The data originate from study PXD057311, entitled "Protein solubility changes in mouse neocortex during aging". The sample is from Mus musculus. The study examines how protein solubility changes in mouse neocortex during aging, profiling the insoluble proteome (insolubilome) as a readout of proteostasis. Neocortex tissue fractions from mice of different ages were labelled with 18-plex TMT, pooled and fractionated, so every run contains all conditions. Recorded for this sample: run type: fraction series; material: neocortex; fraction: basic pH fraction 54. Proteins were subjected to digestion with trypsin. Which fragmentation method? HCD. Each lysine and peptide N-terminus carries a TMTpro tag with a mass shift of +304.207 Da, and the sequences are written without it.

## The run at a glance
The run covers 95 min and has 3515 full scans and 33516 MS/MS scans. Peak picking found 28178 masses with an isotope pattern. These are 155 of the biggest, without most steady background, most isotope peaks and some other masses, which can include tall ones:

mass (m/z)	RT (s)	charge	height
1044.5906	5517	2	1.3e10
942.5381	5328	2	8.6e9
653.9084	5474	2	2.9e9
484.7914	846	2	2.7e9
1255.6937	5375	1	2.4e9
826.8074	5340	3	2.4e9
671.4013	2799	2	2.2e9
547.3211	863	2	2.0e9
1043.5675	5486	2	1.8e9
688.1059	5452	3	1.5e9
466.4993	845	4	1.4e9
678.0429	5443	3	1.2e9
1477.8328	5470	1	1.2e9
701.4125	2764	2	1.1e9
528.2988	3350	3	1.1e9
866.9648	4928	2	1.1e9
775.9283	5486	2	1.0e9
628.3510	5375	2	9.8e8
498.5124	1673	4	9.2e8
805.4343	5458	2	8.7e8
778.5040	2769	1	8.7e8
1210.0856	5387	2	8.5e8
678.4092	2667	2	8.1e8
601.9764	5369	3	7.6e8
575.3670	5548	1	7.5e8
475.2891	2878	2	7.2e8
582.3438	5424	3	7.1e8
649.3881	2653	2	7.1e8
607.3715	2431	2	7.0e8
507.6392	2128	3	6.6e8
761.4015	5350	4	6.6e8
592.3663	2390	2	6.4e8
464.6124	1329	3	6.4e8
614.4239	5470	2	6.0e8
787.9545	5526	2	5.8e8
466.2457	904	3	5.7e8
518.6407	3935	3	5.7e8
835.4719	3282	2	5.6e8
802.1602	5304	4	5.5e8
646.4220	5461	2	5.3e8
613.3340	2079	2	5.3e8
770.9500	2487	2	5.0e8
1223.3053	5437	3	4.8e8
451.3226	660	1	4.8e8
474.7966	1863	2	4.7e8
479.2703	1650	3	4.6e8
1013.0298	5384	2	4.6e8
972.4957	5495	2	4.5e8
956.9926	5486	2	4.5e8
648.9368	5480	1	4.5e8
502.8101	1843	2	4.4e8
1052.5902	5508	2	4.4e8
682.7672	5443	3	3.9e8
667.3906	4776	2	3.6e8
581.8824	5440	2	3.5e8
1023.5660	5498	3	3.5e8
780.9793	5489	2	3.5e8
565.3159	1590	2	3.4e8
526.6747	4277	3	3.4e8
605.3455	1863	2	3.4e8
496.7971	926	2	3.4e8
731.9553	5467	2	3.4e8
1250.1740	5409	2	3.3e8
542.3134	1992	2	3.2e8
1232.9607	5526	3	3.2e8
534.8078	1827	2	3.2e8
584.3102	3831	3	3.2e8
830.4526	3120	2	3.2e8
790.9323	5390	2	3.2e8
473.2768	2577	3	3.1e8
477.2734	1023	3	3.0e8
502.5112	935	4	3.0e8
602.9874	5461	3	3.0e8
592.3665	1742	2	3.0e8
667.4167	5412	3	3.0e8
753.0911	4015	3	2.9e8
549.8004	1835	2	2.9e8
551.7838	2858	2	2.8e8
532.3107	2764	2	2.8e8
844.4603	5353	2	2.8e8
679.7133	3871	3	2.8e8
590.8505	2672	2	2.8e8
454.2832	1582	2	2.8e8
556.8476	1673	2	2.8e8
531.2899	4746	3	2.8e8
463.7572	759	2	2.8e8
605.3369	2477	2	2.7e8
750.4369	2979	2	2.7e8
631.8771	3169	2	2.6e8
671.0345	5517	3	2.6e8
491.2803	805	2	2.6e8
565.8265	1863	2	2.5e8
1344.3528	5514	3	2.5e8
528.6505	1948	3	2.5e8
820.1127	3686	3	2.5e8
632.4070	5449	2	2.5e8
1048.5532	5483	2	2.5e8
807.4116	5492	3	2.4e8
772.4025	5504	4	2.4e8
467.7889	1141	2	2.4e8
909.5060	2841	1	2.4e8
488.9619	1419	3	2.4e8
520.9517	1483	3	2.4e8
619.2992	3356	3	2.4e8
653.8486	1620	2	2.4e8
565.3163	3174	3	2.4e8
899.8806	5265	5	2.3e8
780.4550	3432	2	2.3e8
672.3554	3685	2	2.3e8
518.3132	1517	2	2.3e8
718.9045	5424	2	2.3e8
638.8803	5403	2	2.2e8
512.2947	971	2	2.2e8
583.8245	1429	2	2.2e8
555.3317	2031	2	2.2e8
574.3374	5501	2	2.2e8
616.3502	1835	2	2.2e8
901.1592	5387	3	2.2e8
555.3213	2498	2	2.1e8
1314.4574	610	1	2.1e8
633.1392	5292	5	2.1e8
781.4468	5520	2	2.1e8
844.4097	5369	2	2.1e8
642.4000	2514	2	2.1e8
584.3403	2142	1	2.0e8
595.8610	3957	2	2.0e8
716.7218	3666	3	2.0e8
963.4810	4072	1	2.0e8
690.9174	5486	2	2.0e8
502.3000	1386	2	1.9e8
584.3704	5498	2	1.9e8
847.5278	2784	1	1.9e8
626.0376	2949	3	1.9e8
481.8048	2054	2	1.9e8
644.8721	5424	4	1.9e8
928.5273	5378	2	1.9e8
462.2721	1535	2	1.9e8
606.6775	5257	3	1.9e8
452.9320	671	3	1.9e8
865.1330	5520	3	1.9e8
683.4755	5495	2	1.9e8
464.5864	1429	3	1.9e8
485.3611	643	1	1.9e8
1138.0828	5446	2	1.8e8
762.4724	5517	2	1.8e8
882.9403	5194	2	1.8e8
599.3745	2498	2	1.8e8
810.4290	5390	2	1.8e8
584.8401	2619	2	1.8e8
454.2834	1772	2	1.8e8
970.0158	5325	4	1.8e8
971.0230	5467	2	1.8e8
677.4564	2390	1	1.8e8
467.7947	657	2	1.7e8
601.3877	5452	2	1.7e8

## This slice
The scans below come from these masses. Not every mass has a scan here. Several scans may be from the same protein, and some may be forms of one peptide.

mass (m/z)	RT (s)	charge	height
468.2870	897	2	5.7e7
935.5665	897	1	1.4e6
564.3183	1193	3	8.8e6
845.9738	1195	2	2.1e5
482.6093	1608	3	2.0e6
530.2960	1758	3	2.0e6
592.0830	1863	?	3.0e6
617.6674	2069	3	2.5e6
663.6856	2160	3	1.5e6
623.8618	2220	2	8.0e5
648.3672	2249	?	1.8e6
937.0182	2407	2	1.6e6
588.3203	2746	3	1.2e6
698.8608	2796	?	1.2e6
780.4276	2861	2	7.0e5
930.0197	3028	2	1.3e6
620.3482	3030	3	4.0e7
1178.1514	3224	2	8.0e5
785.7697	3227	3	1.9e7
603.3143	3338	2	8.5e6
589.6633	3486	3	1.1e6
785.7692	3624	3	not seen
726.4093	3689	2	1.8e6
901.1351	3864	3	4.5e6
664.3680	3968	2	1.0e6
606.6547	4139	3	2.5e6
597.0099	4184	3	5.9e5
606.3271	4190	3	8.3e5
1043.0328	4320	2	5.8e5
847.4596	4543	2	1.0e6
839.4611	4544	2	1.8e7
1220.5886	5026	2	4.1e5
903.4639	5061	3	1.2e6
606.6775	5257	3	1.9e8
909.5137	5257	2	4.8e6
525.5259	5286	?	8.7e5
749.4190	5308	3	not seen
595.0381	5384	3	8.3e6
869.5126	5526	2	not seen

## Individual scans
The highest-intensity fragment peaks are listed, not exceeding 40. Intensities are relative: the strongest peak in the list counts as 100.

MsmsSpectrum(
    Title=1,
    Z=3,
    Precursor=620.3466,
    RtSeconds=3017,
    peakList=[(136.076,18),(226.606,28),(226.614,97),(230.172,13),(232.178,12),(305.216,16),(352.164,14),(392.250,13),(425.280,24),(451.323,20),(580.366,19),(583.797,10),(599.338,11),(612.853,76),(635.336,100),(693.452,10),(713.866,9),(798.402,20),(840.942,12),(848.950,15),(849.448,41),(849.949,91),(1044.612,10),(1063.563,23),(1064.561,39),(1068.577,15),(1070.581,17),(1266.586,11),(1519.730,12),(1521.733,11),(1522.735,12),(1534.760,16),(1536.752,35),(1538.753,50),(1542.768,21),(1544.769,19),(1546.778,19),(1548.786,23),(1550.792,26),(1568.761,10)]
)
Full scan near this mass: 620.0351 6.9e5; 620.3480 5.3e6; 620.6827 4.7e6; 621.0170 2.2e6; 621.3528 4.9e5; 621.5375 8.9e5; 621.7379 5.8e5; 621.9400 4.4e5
Possible peptides:
  SQDYPDRLEK (confidence 0.99)
Protein: Isoform 2 of Regulating synaptic membrane exocytosis protein 1 (Rims1, Q99NE5-2) (or a close relative)
Peak assignments: 136.08 (Imm-Y), 305.22 (tag ion), 392.25 (b1), 425.28 (y4++), 451.32 (y1), 580.37 (y2), 583.80 (b7++), 612.85 (y7++), 635.34 (b3), 693.45 (y3), 798.40 (b4), 1044.61 (y6-NH3)

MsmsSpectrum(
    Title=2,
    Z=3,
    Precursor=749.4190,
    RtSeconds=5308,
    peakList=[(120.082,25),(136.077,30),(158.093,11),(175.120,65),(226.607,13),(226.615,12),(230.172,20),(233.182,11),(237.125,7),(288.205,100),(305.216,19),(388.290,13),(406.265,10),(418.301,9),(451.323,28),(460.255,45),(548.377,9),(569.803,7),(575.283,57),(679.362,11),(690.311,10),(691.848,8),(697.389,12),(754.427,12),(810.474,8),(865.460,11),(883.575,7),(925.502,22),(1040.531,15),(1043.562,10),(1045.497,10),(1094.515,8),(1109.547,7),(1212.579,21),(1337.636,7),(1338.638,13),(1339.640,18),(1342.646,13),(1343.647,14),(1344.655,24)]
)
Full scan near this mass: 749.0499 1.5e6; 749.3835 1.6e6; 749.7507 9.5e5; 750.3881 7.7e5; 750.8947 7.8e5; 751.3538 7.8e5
Possible peptides:
  ITDEEELNDYKLR (confidence 0.90)
Protein: Crooked neck-like protein 1 (Crnkl1, P63154)
Peak assignments: 136.08 (Imm-Y), 158.09 (y1-NH3), 175.12 (y1), 288.21 (y2), 305.22 (tag ion), 418.30 (b1), 883.58 (y4)

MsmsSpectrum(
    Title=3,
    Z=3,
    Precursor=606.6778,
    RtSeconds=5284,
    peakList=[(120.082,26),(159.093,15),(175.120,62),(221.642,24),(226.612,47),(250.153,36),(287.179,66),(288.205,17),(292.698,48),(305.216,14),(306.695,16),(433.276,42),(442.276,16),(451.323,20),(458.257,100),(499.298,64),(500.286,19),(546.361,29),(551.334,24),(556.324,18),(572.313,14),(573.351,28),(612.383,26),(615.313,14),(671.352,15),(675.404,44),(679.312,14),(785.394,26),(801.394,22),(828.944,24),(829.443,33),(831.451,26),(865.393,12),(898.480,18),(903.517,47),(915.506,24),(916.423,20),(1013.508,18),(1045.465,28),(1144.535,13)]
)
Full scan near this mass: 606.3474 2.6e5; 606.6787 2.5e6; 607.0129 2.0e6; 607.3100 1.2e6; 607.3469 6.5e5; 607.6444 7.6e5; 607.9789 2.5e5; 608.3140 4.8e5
Possible peptides:
  QLELDLNDERLR (confidence 0.99)
Protein: Unconventional myosin-Va (Myo5a, Q99104)
Peak assignments: 175.12 (y1), 287.18 (y4++), 288.21 (y2), 305.22 (tag ion), 433.28 (b1), 458.26 (y7++), 546.36 (b2), 556.32 (y4-NH3), 572.31 (y9++), 573.35 (y4), 671.35 (y5-NH3), 675.40 (b3), 785.39 (y6-NH3), 898.48 (y7-NH3), 903.52 (b5), 915.51 (y7), 1013.51 (y8-NH3)

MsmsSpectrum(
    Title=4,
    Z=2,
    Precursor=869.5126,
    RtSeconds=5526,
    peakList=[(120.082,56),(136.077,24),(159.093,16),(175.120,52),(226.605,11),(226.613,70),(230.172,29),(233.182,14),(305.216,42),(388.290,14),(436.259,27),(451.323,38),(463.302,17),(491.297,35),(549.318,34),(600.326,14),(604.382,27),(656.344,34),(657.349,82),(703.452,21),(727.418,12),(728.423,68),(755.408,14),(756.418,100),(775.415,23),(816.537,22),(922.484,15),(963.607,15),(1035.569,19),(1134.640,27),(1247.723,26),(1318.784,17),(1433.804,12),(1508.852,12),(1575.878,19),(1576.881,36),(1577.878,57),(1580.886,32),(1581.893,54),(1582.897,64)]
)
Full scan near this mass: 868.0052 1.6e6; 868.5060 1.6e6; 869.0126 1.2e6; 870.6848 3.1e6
Possible peptides:
  WIVLFPEGGFLR (confidence 0.99)
Protein: Acyl-CoA:lysophosphatidylglycerol acyltransferase 1 (Lpgat1, Q91YX5)
Peak assignments: 120.08 (Imm-F), 159.09 (Imm-W), 175.12 (y1), 305.22 (tag ion), 463.30 (a1), 491.30 (b1), 549.32 (y5), 604.38 (b2), 703.45 (b3), 775.42 (y7), 816.54 (b4), 922.48 (y8), 963.61 (b5), 1035.57 (y9), 1134.64 (y10), 1247.72 (y11)

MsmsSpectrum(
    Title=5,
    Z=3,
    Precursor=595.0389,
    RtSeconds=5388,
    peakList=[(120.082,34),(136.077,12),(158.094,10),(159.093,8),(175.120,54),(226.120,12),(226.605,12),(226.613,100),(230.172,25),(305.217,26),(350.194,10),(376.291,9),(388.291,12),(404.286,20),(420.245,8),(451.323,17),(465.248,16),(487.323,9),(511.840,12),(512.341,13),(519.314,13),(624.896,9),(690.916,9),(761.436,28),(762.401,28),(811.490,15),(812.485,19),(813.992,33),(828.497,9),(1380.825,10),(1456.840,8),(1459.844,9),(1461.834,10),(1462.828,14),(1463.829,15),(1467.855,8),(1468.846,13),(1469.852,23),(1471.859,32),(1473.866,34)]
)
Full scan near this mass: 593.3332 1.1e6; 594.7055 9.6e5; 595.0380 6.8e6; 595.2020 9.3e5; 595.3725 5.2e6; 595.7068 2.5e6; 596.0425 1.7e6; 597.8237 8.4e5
Possible peptides:
  VWKPQLFTR (confidence 0.90)
Protein: Large ribosomal subunit protein bL28m (Mrpl28, Q9D1B9)
Peak assignments: 120.08 (Imm-F), 158.09 (y1-NH3), 159.09 (Imm-W), 175.12 (y1), 305.22 (tag ion), 376.29 (a1), 404.29 (b1), 511.84 (b3++), 512.34 (b3++ 13C), 761.44 (y6)

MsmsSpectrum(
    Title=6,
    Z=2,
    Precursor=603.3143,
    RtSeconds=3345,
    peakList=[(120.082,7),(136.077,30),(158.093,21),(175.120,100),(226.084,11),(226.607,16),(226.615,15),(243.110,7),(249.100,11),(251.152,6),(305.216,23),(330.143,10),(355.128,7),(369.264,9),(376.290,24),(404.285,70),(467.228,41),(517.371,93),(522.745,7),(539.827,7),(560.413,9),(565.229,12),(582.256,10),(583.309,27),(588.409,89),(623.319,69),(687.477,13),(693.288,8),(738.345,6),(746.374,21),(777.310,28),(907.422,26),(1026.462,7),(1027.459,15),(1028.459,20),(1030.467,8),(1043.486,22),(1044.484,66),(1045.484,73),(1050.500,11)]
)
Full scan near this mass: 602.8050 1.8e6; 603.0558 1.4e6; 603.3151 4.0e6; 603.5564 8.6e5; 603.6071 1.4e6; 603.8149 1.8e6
Possible peptides:
  YDYLGDR (confidence 0.98)
Protein: Pleckstrin homology domain-containing family A member 6 (Plekha6, Q7TQG1)
Peak assignments: 136.08 (Imm-Y), 158.09 (y1-NH3), 175.12 (y1), 305.22 (tag ion), 330.14 (y3-NH3), 583.31 (b2), 623.32 (y5), 738.35 (y6), 746.37 (b3)

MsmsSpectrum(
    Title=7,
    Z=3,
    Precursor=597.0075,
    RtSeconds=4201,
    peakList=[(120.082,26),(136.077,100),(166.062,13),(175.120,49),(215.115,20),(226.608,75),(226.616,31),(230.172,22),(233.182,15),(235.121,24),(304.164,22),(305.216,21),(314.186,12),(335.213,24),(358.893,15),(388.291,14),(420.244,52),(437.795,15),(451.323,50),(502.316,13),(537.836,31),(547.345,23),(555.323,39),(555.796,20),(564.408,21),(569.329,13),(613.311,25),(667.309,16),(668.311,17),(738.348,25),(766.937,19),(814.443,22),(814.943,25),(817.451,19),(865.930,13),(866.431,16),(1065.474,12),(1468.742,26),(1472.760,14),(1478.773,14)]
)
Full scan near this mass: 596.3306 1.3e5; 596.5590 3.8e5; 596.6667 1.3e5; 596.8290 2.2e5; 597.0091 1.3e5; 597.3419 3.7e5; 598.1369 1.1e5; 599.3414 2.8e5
Possible peptides:
  LEERYDDLK (confidence 0.55)
  something else (confidence 0.45)
Protein: Unconventional myosin-Va (Myo5a, Q99104), if the peptide is right
Peak assignments: 136.08 (Imm-Y), 305.22 (tag ion), 451.32 (y1), 547.35 (b2), 555.80 (b6++), 564.41 (y2), 613.31 (b7++)

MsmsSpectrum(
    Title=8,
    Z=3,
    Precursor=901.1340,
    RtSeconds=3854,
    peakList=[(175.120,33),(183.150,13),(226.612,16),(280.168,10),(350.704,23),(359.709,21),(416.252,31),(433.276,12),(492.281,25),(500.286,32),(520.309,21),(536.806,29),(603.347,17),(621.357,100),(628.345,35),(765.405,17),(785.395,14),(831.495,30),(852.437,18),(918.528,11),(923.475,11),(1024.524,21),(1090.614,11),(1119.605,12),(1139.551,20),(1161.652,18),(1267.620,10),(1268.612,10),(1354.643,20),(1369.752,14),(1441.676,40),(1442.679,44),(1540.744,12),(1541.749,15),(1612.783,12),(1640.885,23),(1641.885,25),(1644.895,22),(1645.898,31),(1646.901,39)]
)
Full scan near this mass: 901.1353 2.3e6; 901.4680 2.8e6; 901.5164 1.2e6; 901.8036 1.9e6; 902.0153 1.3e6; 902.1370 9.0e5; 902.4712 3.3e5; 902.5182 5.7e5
Possible peptides:
  SQTPLSTAAVSSQDTASHGAPLDR (confidence 0.99)
Protein: Isoform 2 of Regulating synaptic membrane exocytosis protein 1 (Rims1, Q99NE5-2) (or a close relative)
Peak assignments: 175.12 (y1), 500.29 (y4), 520.31 (b2), 603.35 (b3-H2O), 621.36 (b3), 628.35 (y6), 765.41 (y7), 831.50 (b5), 852.44 (y8), 918.53 (b6), 923.48 (y9), 1024.52 (y10), 1090.61 (b8), 1139.55 (y11), 1161.65 (b9), 1267.62 (y12), 1268.61 (y12 13C), 1354.64 (y13), 1441.68 (y14), 1442.68 (y14 13C), 1540.74 (y15), 1541.75 (y15 13C)

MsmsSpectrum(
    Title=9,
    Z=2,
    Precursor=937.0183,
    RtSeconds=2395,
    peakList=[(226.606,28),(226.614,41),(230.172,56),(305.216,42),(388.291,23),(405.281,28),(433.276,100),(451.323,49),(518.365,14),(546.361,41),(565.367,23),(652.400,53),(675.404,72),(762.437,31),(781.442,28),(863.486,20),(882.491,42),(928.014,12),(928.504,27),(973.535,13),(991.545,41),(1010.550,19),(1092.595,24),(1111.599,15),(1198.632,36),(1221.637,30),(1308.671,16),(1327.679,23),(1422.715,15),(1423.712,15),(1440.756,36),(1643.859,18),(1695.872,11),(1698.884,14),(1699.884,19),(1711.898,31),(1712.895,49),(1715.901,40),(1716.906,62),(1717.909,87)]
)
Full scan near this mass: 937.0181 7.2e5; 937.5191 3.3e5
Possible peptides:
  QLESTQTESNK (confidence 0.99)
Protein: Kinesin-1 heavy chain (Kif5b, Q61768)
Peak assignments: 305.22 (tag ion), 405.28 (a1), 433.28 (b1), 451.32 (y1), 518.37 (a2), 546.36 (b2), 565.37 (y2), 652.40 (y3), 675.40 (b3), 762.44 (b4), 781.44 (y4), 863.49 (b5), 882.49 (y5), 928.01 (precursor-H2O++), 928.50 (precursor-NH3++), 973.54 (b6-H2O), 991.55 (b6), 1010.55 (y6), 1092.60 (b7), 1111.60 (y7), 1198.63 (y8), 1221.64 (b8), 1308.67 (b9), 1327.68 (y9), 1422.72 (b10), 1423.71 (b10 13C), 1440.76 (y10)

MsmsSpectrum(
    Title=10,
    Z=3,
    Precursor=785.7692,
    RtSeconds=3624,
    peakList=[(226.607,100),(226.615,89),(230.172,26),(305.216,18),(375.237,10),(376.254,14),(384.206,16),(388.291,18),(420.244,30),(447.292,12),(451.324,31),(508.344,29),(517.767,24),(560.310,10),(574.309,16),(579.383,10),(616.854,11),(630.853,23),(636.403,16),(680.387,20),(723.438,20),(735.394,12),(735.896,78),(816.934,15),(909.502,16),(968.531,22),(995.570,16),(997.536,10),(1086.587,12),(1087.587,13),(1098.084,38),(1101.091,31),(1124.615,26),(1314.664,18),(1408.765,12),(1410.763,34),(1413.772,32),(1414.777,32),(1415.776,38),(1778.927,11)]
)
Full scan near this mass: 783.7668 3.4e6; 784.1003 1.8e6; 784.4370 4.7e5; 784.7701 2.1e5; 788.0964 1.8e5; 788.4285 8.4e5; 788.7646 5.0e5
Possible peptides:
  DERNQSIIVSGESGAGK (confidence 0.99)
Protein: Unconventional myosin-Va (Myo5a, Q99104)
Peak assignments: 305.22 (tag ion), 420.24 (b1), 451.32 (y1), 508.34 (y2), 517.77 (b6++), 574.31 (b7++), 579.38 (y3), 630.85 (b8++), 636.40 (y4), 680.39 (b9++), 723.44 (y5), 816.93 (b12++), 909.50 (y7), 968.53 (y16++)

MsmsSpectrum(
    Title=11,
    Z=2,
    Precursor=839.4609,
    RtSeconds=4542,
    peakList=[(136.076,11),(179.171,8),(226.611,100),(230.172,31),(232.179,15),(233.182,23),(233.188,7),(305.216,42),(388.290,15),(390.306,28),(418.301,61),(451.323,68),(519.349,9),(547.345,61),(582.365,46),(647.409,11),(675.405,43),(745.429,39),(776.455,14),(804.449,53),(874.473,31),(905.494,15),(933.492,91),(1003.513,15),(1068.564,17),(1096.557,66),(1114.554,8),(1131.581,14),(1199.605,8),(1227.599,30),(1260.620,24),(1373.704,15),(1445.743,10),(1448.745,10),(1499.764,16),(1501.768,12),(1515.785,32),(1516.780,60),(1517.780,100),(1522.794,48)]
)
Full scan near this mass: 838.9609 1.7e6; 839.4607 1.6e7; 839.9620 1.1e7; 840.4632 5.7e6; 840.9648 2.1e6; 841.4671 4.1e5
Possible peptides:
  LEQEEYMK (confidence 0.99)
Protein: Unconventional myosin-Va (Myo5a, Q99104) (or a close relative)
Peak assignments: 136.08 (Imm-Y), 305.22 (tag ion), 390.31 (a1), 418.30 (b1), 451.32 (y1), 519.35 (a2), 547.35 (b2), 582.37 (y2), 647.41 (a3), 675.41 (b3), 745.43 (y3), 776.46 (a4), 804.45 (b4), 874.47 (y4), 905.49 (a5), 933.49 (b5), 1003.51 (y5), 1068.56 (a6), 1096.56 (b6), 1114.55 (y6-NH3), 1131.58 (y6), 1199.61 (a7), 1227.60 (b7), 1260.62 (y7)

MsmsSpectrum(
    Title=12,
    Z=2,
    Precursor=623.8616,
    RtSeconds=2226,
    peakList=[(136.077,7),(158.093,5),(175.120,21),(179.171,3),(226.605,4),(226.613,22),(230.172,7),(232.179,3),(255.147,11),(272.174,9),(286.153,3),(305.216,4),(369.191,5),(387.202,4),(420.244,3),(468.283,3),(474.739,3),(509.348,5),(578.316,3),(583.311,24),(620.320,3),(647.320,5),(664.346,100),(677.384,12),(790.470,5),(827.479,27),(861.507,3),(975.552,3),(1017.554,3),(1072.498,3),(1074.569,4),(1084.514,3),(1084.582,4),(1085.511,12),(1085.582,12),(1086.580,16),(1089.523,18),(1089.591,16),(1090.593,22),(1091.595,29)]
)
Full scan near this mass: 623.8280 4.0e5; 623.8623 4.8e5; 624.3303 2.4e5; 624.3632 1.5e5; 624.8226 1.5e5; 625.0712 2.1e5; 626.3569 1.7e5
Possible peptides:
  DGTVLANPR (confidence 0.99)
Protein: tRNA N6-adenosine threonylcarbamoyltransferase (Osgep, Q8BWU5)
Peak assignments: 158.09 (y1-NH3), 175.12 (y1), 255.15 (y2-NH3), 272.17 (y2), 305.22 (tag ion), 369.19 (y3-NH3), 420.24 (b1), 578.32 (b3), 677.38 (b4), 790.47 (b5), 827.48 (y8), 861.51 (b6), 975.55 (b7)

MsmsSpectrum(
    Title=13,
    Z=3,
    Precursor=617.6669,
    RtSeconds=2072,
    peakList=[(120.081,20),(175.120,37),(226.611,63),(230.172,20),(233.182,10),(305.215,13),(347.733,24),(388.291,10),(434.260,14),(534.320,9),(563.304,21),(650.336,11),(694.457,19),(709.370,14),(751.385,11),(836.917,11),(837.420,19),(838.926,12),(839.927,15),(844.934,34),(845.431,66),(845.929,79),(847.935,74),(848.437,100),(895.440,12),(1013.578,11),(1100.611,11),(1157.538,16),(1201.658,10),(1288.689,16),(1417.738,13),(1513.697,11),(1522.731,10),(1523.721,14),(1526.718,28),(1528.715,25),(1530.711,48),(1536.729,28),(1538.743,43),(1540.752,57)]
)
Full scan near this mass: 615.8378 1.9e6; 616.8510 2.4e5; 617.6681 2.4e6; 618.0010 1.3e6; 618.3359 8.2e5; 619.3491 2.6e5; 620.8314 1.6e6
Possible peptides:
  EESTSGFDKSR (confidence 0.99)
Protein: Thyroid hormone receptor-associated protein 3 (Thrap3, Q569Z6)
Peak assignments: 120.08 (Imm-F), 175.12 (y1), 305.22 (tag ion), 347.73 (y3++), 434.26 (b1), 563.30 (b2), 650.34 (b3), 694.46 (y3), 709.37 (y10++), 751.39 (b4), 895.44 (b6), 1013.58 (y6), 1100.61 (y7), 1157.54 (b8), 1201.66 (y8), 1288.69 (y9), 1417.74 (y10)

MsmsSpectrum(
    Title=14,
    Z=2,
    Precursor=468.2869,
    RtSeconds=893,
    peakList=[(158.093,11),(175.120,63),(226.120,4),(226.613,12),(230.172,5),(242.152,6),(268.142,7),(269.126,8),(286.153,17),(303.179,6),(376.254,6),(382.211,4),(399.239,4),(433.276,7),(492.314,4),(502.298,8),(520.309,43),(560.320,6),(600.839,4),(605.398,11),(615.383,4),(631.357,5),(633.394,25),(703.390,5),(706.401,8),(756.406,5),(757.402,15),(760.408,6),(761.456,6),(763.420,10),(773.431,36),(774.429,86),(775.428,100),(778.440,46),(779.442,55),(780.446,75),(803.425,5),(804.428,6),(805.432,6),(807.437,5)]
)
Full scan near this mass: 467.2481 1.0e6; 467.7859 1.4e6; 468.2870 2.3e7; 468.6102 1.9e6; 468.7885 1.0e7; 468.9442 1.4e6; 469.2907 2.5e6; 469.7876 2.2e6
Possible peptides:
  AGSLAGR (confidence 0.95)
Protein: B-cell lymphoma/leukemia 11B (Bcl11b, Q99PV8)
Peak assignments: 158.09 (y1-NH3), 175.12 (y1), 242.15 (int LAG), 286.15 (y3-NH3), 303.18 (y3), 376.25 (b1), 399.24 (y4-NH3), 433.28 (b2), 492.31 (a3), 502.30 (b3-H2O), 520.31 (b3), 560.32 (y6), 605.40 (a4), 615.38 (b4-H2O), 633.39 (b4), 761.46 (b6)

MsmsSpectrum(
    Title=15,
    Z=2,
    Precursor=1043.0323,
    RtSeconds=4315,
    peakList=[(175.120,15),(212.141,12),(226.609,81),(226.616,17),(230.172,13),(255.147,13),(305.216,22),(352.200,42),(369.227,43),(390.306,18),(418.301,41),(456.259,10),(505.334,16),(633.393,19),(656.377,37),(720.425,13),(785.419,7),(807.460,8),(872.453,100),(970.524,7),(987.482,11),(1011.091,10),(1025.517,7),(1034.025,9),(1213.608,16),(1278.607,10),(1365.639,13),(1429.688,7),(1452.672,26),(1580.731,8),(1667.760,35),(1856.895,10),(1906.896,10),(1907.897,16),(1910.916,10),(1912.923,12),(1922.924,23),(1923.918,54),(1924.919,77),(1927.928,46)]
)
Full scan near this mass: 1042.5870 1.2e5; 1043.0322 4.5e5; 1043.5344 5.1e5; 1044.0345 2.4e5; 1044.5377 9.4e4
Possible peptides:
  LSQSSYQDSESLSPPR (confidence 0.99)
Protein: Lamina-associated polypeptide 2, isoforms alpha/zeta (Tmpo, Q61033)
Peak assignments: 175.12 (y1), 255.15 (y2-NH3), 305.22 (tag ion), 352.20 (y3-NH3), 369.23 (y3), 390.31 (a1), 418.30 (b1), 456.26 (y4), 505.33 (b2), 633.39 (b3), 656.38 (y6), 720.43 (b4), 785.42 (y7), 807.46 (b5), 872.45 (y8), 970.52 (b6), 987.48 (y9), 1034.03 (precursor-H2O++), 1213.61 (b8), 1278.61 (y11), 1365.64 (y12), 1429.69 (b10), 1452.67 (y13), 1580.73 (y14), 1667.76 (y15)

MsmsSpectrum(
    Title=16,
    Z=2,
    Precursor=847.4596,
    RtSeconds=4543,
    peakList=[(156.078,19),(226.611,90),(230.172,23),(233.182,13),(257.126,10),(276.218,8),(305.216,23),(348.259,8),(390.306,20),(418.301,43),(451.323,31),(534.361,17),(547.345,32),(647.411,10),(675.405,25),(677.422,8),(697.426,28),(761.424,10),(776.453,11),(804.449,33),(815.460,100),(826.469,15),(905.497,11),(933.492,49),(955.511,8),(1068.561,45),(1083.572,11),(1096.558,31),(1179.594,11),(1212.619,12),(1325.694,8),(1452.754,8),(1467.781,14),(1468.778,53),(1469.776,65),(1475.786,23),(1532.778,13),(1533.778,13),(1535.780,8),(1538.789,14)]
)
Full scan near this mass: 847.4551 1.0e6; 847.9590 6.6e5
Compared with scan 11, this peptide measures about 16.00 Da heavier. The peaks in common include that scan's b1, b2, b3, b4, b5, b6 and y1. Shifted by that mass: that scan's y3 to 761.42.
Possible peptides:
  LEQEEYM(ox)K (confidence 0.99)
Protein: Unconventional myosin-Va (Myo5a, Q99104) (or a close relative)
Peak assignments: 305.22 (tag ion), 390.31 (a1), 418.30 (b1), 451.32 (y1), 534.36 (y2-CH4SO), 547.35 (b2), 647.41 (a3), 675.41 (b3), 697.43 (y3-CH4SO), 761.42 (y3), 776.45 (a4), 804.45 (b4), 815.46 (precursor-CH4SO++), 826.47 (y4-CH4SO), 905.50 (a5), 933.49 (b5), 955.51 (y5-CH4SO), 1068.56 (a6), 1083.57 (y6-CH4SO), 1096.56 (b6), 1179.59 (b7-CH4SO), 1212.62 (y7-CH4SO)

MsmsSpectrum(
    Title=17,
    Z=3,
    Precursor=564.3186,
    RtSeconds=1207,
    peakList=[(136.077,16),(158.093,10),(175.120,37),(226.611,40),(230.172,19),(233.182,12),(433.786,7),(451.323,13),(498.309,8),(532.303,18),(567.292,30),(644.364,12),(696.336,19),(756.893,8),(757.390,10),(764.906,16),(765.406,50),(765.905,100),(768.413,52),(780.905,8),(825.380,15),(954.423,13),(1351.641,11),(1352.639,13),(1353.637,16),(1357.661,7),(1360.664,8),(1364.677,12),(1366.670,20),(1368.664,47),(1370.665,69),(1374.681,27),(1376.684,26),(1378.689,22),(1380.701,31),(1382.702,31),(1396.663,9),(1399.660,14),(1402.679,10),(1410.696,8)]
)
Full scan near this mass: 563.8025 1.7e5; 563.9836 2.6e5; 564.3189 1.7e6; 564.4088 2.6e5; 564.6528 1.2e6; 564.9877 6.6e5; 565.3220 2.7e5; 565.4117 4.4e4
Possible peptides:
  KEEEYQTR (confidence 0.99)
Protein: Isoform 2 of Regulating synaptic membrane exocytosis protein 1 (Rims1, Q99NE5-2) (or a close relative)
Peak assignments: 136.08 (Imm-Y), 158.09 (y1-NH3), 175.12 (y1), 433.79 (b2++), 498.31 (b3++), 567.29 (y4), 644.36 (b5++), 696.34 (y5), 825.38 (y6), 954.42 (y7)

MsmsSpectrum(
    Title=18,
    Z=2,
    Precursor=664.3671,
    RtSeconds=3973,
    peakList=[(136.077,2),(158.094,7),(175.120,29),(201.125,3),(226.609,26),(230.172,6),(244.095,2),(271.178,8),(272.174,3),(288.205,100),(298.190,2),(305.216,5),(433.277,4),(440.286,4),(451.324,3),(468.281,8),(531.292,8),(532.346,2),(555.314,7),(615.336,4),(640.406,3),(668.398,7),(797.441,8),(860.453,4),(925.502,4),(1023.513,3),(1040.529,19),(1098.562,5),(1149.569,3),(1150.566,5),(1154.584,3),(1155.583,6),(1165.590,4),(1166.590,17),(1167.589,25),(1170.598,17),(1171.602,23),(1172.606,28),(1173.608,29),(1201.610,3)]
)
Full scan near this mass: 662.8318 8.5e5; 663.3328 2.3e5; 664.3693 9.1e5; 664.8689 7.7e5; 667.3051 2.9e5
Possible peptides:
  YSLEQDIR (confidence 0.99)
Protein: Epidermal growth factor receptor substrate 15-like 1 (Eps15l1, Q60902)
Peak assignments: 136.08 (Imm-Y), 158.09 (y1-NH3), 175.12 (y1), 201.13 (int SL), 244.10 (int QD), 271.18 (y2-NH3), 288.21 (y2), 305.22 (tag ion), 440.29 (a1), 468.28 (b1), 531.29 (y4), 555.31 (b2), 640.41 (a3), 668.40 (b3), 797.44 (b4), 860.45 (y7), 925.50 (b5), 1040.53 (b6)

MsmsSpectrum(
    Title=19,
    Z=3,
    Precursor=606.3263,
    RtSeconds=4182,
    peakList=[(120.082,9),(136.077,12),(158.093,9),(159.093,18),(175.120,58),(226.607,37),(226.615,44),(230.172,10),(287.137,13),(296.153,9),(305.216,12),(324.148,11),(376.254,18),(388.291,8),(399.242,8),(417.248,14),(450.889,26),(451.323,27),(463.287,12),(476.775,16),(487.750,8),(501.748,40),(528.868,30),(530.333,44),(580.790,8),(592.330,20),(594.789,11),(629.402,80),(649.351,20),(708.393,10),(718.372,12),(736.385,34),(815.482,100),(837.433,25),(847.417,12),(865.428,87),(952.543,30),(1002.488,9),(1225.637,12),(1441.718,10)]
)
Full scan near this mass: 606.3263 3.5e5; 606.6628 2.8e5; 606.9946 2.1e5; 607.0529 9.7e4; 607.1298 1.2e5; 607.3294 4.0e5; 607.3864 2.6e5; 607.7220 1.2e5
Possible peptides:
  ASEGSEHWVLIER (confidence 0.99)
Protein: Erythrocyte membrane protein band 4.1 like 1 (Epb41l1, E9PV14)
Peak assignments: 158.09 (y1-NH3), 159.09 (Imm-W), 175.12 (y1), 287.14 (y2-NH3), 296.15 (int HW-CO), 305.22 (tag ion), 324.15 (int HW), 376.25 (b1), 399.24 (y3-H2O), 417.25 (y3), 463.29 (b2), 476.78 (y7++), 501.75 (b7++), 530.33 (y4), 592.33 (b3), 594.79 (b8++), 629.40 (y5), 649.35 (b4), 708.39 (a5), 718.37 (b5-H2O), 736.39 (b5), 815.48 (y6), 837.43 (a6), 847.42 (b6-H2O), 865.43 (b6), 952.54 (y7), 1002.49 (b7), 1225.64 (y10), 1441.72 (y12)

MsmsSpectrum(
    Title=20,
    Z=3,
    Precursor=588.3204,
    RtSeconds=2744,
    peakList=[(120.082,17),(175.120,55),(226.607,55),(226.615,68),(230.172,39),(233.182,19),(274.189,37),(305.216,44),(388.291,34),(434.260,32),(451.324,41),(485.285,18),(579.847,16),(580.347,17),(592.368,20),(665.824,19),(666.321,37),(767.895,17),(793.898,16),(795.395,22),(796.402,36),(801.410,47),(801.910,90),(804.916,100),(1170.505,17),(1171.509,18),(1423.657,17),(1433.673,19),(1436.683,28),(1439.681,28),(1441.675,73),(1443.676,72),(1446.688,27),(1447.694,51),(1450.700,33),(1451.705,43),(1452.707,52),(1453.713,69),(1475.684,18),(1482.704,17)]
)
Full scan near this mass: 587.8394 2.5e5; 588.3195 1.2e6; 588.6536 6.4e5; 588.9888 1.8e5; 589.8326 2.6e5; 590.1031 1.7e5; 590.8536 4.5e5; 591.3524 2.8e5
Possible peptides:
  EMTETMERK (confidence 0.90)
Protein: Unconventional myosin-Va (Myo5a, Q99104)
Peak assignments: 305.22 (tag ion), 434.26 (b1), 451.32 (y1), 795.40 (b4)

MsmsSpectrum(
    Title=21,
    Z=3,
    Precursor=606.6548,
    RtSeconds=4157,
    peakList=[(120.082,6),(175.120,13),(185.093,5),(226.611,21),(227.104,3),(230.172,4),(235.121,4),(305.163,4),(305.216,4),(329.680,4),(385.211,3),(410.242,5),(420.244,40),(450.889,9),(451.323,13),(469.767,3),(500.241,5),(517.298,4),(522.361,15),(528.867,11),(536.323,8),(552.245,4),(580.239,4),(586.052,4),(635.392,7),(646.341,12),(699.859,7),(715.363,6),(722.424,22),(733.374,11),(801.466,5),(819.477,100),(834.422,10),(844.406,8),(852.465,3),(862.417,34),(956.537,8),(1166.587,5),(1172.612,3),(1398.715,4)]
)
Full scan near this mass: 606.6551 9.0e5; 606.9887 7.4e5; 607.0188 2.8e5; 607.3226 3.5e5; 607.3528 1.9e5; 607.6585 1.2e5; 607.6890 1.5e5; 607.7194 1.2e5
Possible peptides:
  DPESEHPSVTLFR (confidence 0.99)
Protein: Aminoacylase-1 (Acy1, Q99JW2)
Peak assignments: 120.08 (Imm-F), 175.12 (y1), 185.09 (int PS), 227.10 (int PE), 235.12 (int HP), 305.16 (y2-NH3), 305.22 (tag ion), 385.21 (int PSVT), 410.24 (y7++), 420.24 (b1), 469.77 (y8-H2O++), 500.24 (b6++), 517.30 (b2), 536.32 (y4), 580.24 (int PESEH), 635.39 (y5), 646.34 (b3), 699.86 (y12++), 715.36 (b4-H2O), 722.42 (y6), 733.37 (b4), 801.47 (y7-H2O), 819.48 (y7), 834.42 (a5), 844.41 (b5-H2O), 862.42 (b5), 956.54 (y8), 1172.61 (y10), 1398.72 (y12)

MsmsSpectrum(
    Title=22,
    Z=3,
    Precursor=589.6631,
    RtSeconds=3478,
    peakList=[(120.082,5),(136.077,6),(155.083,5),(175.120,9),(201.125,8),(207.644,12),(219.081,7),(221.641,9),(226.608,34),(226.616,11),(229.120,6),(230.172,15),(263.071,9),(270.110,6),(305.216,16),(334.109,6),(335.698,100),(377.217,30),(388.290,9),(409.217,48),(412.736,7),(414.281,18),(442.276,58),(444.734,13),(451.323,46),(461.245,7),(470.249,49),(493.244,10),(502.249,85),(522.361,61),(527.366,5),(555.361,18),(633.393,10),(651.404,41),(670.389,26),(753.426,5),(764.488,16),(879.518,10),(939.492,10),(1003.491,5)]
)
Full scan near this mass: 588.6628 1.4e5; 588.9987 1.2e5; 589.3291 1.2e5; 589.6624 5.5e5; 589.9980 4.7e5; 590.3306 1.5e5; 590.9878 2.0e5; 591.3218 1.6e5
Possible peptides:
  HLDM(ox)ADLEAK (confidence 0.99)
Protein: 2-amino-3-ketobutyrate coenzyme A ligase, mitochondrial (Gcat, O88986)
Peak assignments: 201.13 (int LD-CO), 219.08 (int M(ox)A), 221.64 (b1++), 229.12 (int LD), 263.07 (int DM(ox)), 305.22 (tag ion), 334.11 (int DM(ox)A), 335.70 (b3++), 409.22 (b4++), 414.28 (a1), 442.28 (b1), 444.73 (b5++), 451.32 (y1), 493.24 (b6-H2O++), 502.25 (b6++), 522.36 (y2), 527.37 (a2), 555.36 (b2), 633.39 (y3-H2O), 651.40 (y3), 670.39 (b3), 753.43 (b4-CH4SO), 764.49 (y4), 879.52 (y5), 939.49 (b6-CH4SO), 1003.49 (b6)

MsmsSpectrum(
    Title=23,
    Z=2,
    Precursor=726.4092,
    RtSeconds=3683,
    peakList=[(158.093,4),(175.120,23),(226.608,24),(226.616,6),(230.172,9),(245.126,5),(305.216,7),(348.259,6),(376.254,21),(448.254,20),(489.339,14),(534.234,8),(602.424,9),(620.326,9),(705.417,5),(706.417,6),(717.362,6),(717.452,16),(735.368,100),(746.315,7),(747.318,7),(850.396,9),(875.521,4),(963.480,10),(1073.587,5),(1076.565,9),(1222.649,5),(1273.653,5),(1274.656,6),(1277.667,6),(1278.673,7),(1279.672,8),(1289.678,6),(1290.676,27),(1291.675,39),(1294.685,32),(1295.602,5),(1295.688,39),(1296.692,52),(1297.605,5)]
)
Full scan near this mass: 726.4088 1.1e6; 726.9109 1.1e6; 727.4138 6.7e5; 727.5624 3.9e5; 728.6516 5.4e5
Possible peptides:
  AIIDGTESVSR (confidence 0.99)
Protein: Receptor-type tyrosine-protein phosphatase zeta (Ptprz1, B9EKR1)
Peak assignments: 158.09 (y1-NH3), 175.12 (y1), 245.13 (y2-NH3), 305.22 (tag ion), 348.26 (a1), 376.25 (b1), 448.25 (y4), 489.34 (b2), 602.42 (b3), 717.36 (y7-H2O), 717.45 (b4), 735.37 (y7), 850.40 (y8), 875.52 (b6), 963.48 (y9), 1073.59 (b8-H2O), 1076.57 (y10)

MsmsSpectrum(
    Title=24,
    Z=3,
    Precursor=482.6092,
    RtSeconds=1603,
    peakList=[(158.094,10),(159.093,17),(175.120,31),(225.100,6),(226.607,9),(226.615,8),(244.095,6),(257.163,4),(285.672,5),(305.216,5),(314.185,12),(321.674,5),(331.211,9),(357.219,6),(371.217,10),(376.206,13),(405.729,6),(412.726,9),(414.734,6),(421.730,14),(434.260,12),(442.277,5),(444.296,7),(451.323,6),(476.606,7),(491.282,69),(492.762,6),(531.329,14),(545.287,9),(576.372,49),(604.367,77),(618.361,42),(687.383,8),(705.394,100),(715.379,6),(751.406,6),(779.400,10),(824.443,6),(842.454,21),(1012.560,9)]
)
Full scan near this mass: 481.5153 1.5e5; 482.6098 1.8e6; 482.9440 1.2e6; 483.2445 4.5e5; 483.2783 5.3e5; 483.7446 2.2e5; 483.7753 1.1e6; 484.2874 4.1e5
Possible peptides:
  EGIHSSSIGVR (confidence 0.99)
Protein: HEAT repeat-containing protein 3 (Heatr3, Q8BQM4)
Peak assignments: 158.09 (y1-NH3), 175.12 (y1), 225.10 (int HS), 257.16 (y2-NH3), 305.22 (tag ion), 314.19 (y3-NH3), 331.21 (y3), 357.22 (int SIGV), 371.22 (b4++), 405.73 (b5-H2O++), 412.73 (y8-H2O++), 414.73 (b5++), 421.73 (y8++), 434.26 (b1), 444.30 (y4), 476.61 (precursor-H2O+++), 491.28 (b2), 492.76 (b7-H2O++), 531.33 (y5), 576.37 (a3), 604.37 (b3), 618.36 (y6), 687.38 (y7-H2O), 705.39 (y7), 824.44 (y8-H2O), 842.45 (y8), 1012.56 (y10)

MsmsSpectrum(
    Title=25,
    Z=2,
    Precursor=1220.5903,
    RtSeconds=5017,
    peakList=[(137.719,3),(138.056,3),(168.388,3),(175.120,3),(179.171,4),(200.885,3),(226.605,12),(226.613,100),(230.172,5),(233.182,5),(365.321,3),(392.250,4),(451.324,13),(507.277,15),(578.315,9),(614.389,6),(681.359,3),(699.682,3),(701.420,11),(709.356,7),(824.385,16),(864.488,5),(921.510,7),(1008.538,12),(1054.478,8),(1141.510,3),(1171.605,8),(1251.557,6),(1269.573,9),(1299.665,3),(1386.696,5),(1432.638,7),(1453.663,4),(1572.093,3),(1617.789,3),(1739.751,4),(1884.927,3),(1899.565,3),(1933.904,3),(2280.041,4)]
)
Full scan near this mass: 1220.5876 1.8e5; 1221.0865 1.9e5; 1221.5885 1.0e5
Possible peptides:
  SDAMDTESQYSGYSYK (confidence 0.99)
Protein: MKIAA1215 protein (Vangl2, Q6ZPV8)
Peak assignments: 392.25 (b1), 451.32 (y1), 507.28 (b2), 578.32 (b3), 614.39 (y2), 681.36 (a4), 701.42 (y3), 709.36 (b4), 824.39 (b5), 864.49 (y4), 921.51 (y5), 1008.54 (y6), 1054.48 (b7), 1141.51 (b8), 1171.61 (y7), 1251.56 (b9-H2O), 1269.57 (b9), 1299.67 (y8), 1386.70 (y9), 1432.64 (b10), 1739.75 (b13), 1933.90 (y14)

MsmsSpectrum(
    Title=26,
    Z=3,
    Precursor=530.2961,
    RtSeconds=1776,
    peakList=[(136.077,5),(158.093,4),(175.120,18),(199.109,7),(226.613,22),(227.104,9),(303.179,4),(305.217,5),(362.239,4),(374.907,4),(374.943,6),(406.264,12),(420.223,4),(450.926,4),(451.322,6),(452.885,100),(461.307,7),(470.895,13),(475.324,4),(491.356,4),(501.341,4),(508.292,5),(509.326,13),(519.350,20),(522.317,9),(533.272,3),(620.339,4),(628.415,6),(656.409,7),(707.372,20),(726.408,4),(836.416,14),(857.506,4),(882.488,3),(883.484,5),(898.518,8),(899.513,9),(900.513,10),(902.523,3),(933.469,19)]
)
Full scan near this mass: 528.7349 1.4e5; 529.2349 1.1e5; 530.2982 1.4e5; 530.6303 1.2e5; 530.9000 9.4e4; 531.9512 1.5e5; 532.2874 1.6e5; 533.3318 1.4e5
Possible peptides:
  TIHPESSISASR (confidence 0.99)
Protein: Centrosomal protein POC5 (Poc5, Q9DBS8)
Peak assignments: 158.09 (y1-NH3), 175.12 (y1), 305.22 (tag ion), 406.26 (b1), 420.22 (y4), 491.36 (a2), 501.34 (b2-H2O), 519.35 (b2), 620.34 (y6), 628.42 (a3), 656.41 (b3), 707.37 (y7), 836.42 (y8), 933.47 (y9)

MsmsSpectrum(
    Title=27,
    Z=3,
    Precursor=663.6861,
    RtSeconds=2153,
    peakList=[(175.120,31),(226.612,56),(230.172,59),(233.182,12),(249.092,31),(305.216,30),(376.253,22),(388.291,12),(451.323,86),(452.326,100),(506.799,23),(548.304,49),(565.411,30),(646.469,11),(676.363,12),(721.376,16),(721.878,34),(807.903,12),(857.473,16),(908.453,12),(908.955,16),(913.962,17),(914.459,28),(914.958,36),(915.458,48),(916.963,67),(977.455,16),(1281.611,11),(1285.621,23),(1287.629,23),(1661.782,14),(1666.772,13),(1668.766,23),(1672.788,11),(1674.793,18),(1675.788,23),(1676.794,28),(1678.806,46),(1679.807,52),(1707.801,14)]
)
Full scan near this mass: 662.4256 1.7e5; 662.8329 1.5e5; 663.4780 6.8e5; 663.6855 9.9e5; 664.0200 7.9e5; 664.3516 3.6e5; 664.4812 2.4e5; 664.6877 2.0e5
Possible peptides:
  AGDAGGEDKNSFGR (confidence 0.90)
Protein: Erythrocyte membrane protein band 4.1 like 1 (Epb41l1, E9PV14)
Peak assignments: 175.12 (y1), 305.22 (tag ion), 376.25 (b1), 506.80 (y6++), 548.30 (b3), 676.36 (b5), 721.38 (y11++), 977.46 (b8)

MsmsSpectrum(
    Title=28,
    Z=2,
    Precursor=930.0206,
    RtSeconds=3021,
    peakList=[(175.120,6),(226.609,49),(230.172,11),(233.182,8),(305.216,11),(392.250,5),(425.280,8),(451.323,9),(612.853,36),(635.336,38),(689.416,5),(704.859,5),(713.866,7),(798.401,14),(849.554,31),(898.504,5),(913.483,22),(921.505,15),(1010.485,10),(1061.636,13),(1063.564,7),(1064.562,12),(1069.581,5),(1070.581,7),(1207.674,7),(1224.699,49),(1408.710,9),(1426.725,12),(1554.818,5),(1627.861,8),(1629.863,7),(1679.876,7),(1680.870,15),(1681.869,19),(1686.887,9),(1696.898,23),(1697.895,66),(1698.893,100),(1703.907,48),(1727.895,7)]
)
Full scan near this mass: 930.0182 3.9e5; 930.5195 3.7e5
The same neutral mass as scan 1, in a different charge state and at about the same time. The peaks in common include scan 1's b1, b3, b4, y1 and y7++.
Possible peptides:
  SQDYPDRLEK (confidence 0.99)
Protein: Isoform 2 of Regulating synaptic membrane exocytosis protein 1 (Rims1, Q99NE5-2) (or a close relative)
Peak assignments: 305.22 (tag ion), 392.25 (b1), 451.32 (y1), 612.85 (y7++), 635.34 (b3), 704.86 (b9++), 798.40 (b4), 849.55 (y4), 921.51 (precursor-NH3++), 1010.49 (b6), 1061.64 (y6), 1207.67 (y7-NH3), 1224.70 (y7), 1408.71 (b9)

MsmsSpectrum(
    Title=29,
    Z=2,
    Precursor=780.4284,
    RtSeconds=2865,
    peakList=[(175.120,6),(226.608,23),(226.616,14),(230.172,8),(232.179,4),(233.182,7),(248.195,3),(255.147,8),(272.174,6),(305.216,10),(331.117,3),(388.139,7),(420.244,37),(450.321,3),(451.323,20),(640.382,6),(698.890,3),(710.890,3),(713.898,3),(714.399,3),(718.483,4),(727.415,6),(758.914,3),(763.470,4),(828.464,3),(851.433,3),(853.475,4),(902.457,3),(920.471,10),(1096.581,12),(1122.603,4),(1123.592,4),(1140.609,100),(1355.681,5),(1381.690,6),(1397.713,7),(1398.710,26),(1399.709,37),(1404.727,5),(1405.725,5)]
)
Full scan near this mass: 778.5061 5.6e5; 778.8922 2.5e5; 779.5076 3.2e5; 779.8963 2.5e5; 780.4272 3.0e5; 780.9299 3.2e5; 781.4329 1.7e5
Possible peptides:
  DPSQTSPLGTPR (confidence 0.99)
Protein: Pleckstrin homology domain-containing family A member 6 (Plekha6, Q7TQG1)
Peak assignments: 175.12 (y1), 255.15 (y2-NH3), 272.17 (y2), 305.22 (tag ion), 420.24 (b1), 640.38 (y6), 727.42 (y7), 828.46 (y8), 902.46 (b6-H2O), 920.47 (b6), 1122.60 (y11-H2O), 1123.59 (y11-NH3), 1140.61 (y11)

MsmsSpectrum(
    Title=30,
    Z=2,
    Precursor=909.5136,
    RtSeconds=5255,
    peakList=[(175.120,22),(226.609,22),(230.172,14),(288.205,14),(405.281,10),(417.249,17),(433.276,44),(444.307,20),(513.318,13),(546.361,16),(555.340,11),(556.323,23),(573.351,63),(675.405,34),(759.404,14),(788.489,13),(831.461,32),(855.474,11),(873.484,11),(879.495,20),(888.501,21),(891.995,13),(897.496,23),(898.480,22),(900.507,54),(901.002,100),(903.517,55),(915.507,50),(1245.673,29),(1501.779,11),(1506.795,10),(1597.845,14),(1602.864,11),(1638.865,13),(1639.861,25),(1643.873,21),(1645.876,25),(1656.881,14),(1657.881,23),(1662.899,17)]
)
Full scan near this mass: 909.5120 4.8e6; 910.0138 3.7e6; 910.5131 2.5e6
The same neutral mass as scan 3, in a different charge state and at about the same time. Recurring here: scan 3's b1, b2, b3, b5, y1, y2, y4 and y7.
Possible peptides:
  QLELDLNDERLR (confidence 0.99)
Protein: Unconventional myosin-Va (Myo5a, Q99104)
Peak assignments: 175.12 (y1), 288.21 (y2), 405.28 (a1), 433.28 (b1), 444.31 (y3), 546.36 (b2), 555.34 (y4-H2O), 556.32 (y4-NH3), 573.35 (y4), 675.41 (b3), 788.49 (b4), 897.50 (y7-H2O), 898.48 (y7-NH3), 900.51 (precursor-H2O++), 901.00 (precursor-NH3++), 903.52 (b5), 915.51 (y7), 1245.67 (b8)

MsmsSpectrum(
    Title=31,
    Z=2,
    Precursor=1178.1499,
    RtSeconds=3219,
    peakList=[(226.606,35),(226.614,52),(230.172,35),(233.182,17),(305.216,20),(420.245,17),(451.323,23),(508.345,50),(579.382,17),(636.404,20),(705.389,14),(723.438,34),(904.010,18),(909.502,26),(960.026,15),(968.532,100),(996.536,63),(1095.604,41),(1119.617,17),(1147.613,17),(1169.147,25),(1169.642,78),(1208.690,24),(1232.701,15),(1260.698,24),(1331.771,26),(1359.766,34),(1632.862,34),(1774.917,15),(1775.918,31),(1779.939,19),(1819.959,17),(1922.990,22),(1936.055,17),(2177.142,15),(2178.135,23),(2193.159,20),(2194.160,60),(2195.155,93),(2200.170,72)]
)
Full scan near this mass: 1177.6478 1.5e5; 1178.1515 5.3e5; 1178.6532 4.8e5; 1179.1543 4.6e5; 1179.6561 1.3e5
Same neutral mass as scan 10, at another charge, but 7 min earlier. Recurring here: that scan's b1, y1, y2, y3, y4, y5, y7 and y16++.
Possible peptides:
  DERNQSIIVSGESGAGK (confidence 0.99)
Protein: Unconventional myosin-Va (Myo5a, Q99104)
Peak assignments: 305.22 (tag ion), 420.25 (b1), 451.32 (y1), 508.35 (y2), 579.38 (y3), 636.40 (y4), 705.39 (b3), 723.44 (y5), 904.01 (y15++), 909.50 (y7), 960.03 (y16-NH3++), 968.53 (y16++), 996.54 (y8), 1095.60 (y9), 1119.62 (a7), 1147.61 (b7), 1169.15 (precursor-H2O++), 1169.64 (precursor-NH3++), 1208.69 (y10), 1232.70 (a8), 1260.70 (b8), 1331.77 (a9), 1359.77 (b9), 1632.86 (b12), 1936.06 (y16)

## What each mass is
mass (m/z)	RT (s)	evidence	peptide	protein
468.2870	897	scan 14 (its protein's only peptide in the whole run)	AGSLAGR	Bcl11b (rests on one peptide)
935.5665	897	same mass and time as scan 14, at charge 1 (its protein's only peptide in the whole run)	AGSLAGR	Bcl11b (rests on one peptide)
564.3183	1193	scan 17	KEEEYQTR	Rims1 (or a close relative)
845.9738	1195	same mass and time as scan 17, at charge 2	KEEEYQTR	Rims1 (or a close relative)
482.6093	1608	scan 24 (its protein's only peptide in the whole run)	EGIHSSSIGVR	Heatr3 (rests on one peptide)
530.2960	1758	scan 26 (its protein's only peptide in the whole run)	TIHPESSISASR	Poc5 (rests on one peptide)
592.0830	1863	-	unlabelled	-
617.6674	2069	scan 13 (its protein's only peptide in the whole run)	EESTSGFDKSR	Thrap3 (rests on one peptide)
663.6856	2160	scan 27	AGDAGGEDKNSFGR	Epb41l1
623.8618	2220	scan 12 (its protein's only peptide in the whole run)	DGTVLANPR	Osgep (rests on one peptide)
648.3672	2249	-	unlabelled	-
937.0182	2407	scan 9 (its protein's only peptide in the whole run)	QLESTQTESNK	Kif5b (rests on one peptide)
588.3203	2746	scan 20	EMTETMERK	Myo5a
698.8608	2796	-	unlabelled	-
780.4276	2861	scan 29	DPSQTSPLGTPR	Plekha6
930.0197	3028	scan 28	SQDYPDRLEK	Rims1 (or a close relative)
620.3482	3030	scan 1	SQDYPDRLEK	Rims1 (or a close relative)
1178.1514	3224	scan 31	DERNQSIIVSGESGAGK	Myo5a
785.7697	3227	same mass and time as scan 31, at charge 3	DERNQSIIVSGESGAGK	Myo5a
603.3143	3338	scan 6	YDYLGDR	Plekha6
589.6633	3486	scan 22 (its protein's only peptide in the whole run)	HLDM(ox)ADLEAK	Gcat (rests on one peptide)
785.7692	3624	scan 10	DERNQSIIVSGESGAGK	Myo5a
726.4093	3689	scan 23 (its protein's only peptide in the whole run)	AIIDGTESVSR	Ptprz1 (rests on one peptide)
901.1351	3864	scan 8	SQTPLSTAAVSSQDTASHGAPLDR	Rims1 (or a close relative)
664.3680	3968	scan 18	YSLEQDIR	Eps15l1
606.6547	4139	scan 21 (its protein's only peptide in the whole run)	DPESEHPSVTLFR	Acy1 (rests on one peptide)
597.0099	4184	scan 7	LEERYDDLK (uncertain)	Myo5a, if the peptide is right
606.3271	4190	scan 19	ASEGSEHWVLIER	Epb41l1
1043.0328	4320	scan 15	LSQSSYQDSESLSPPR	Tmpo
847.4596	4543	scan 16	LEQEEYM(ox)K	Myo5a (or a close relative)
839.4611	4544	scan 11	LEQEEYMK	Myo5a (or a close relative)
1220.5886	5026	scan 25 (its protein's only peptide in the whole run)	SDAMDTESQYSGYSYK	Vangl2 (rests on one peptide)
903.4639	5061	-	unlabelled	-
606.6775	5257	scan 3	QLELDLNDERLR	Myo5a
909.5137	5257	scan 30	QLELDLNDERLR	Myo5a
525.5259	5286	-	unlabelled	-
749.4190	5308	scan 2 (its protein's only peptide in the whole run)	ITDEEELNDYKLR	Crnkl1 (rests on one peptide)
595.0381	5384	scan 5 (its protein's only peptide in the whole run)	VWKPQLFTR	Mrpl28 (rests on one peptide)
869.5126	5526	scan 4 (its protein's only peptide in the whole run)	WIVLFPEGGFLR	Lpgat1 (rests on one peptide)

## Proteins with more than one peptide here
- Scans 1, 8, 17 and 28: 3 peptides of Isoform 2 of Regulating synaptic membrane exocytosis protein 1 (Rims1, Q99NE5-2). These scans cover residues 241-264, 346-355 and 369-376 of its 388 residues. Each could also come from a close relative.
- Scans 3, 10, 11, 16, 20, 30 and 31: 4 peptides of Unconventional myosin-Va (Myo5a, Q99104). These scans cover residues 153-169, 472-479, 1051-1059 and 1066-1077 of its 1853 residues. 1 of the peptides could also come from a close relative. Scan 7 may belong here too.
- Scans 6 and 29: 2 peptides of Pleckstrin homology domain-containing family A member 6 (Plekha6, Q7TQG1). These scans cover residues 509-515 and 859-870 of its 1173 residues.
- Scans 19 and 27: 2 peptides of Erythrocyte membrane protein band 4.1 like 1 (Epb41l1, E9PV14). These scans cover residues 553-565 and 1199-1212 of its 1556 residues.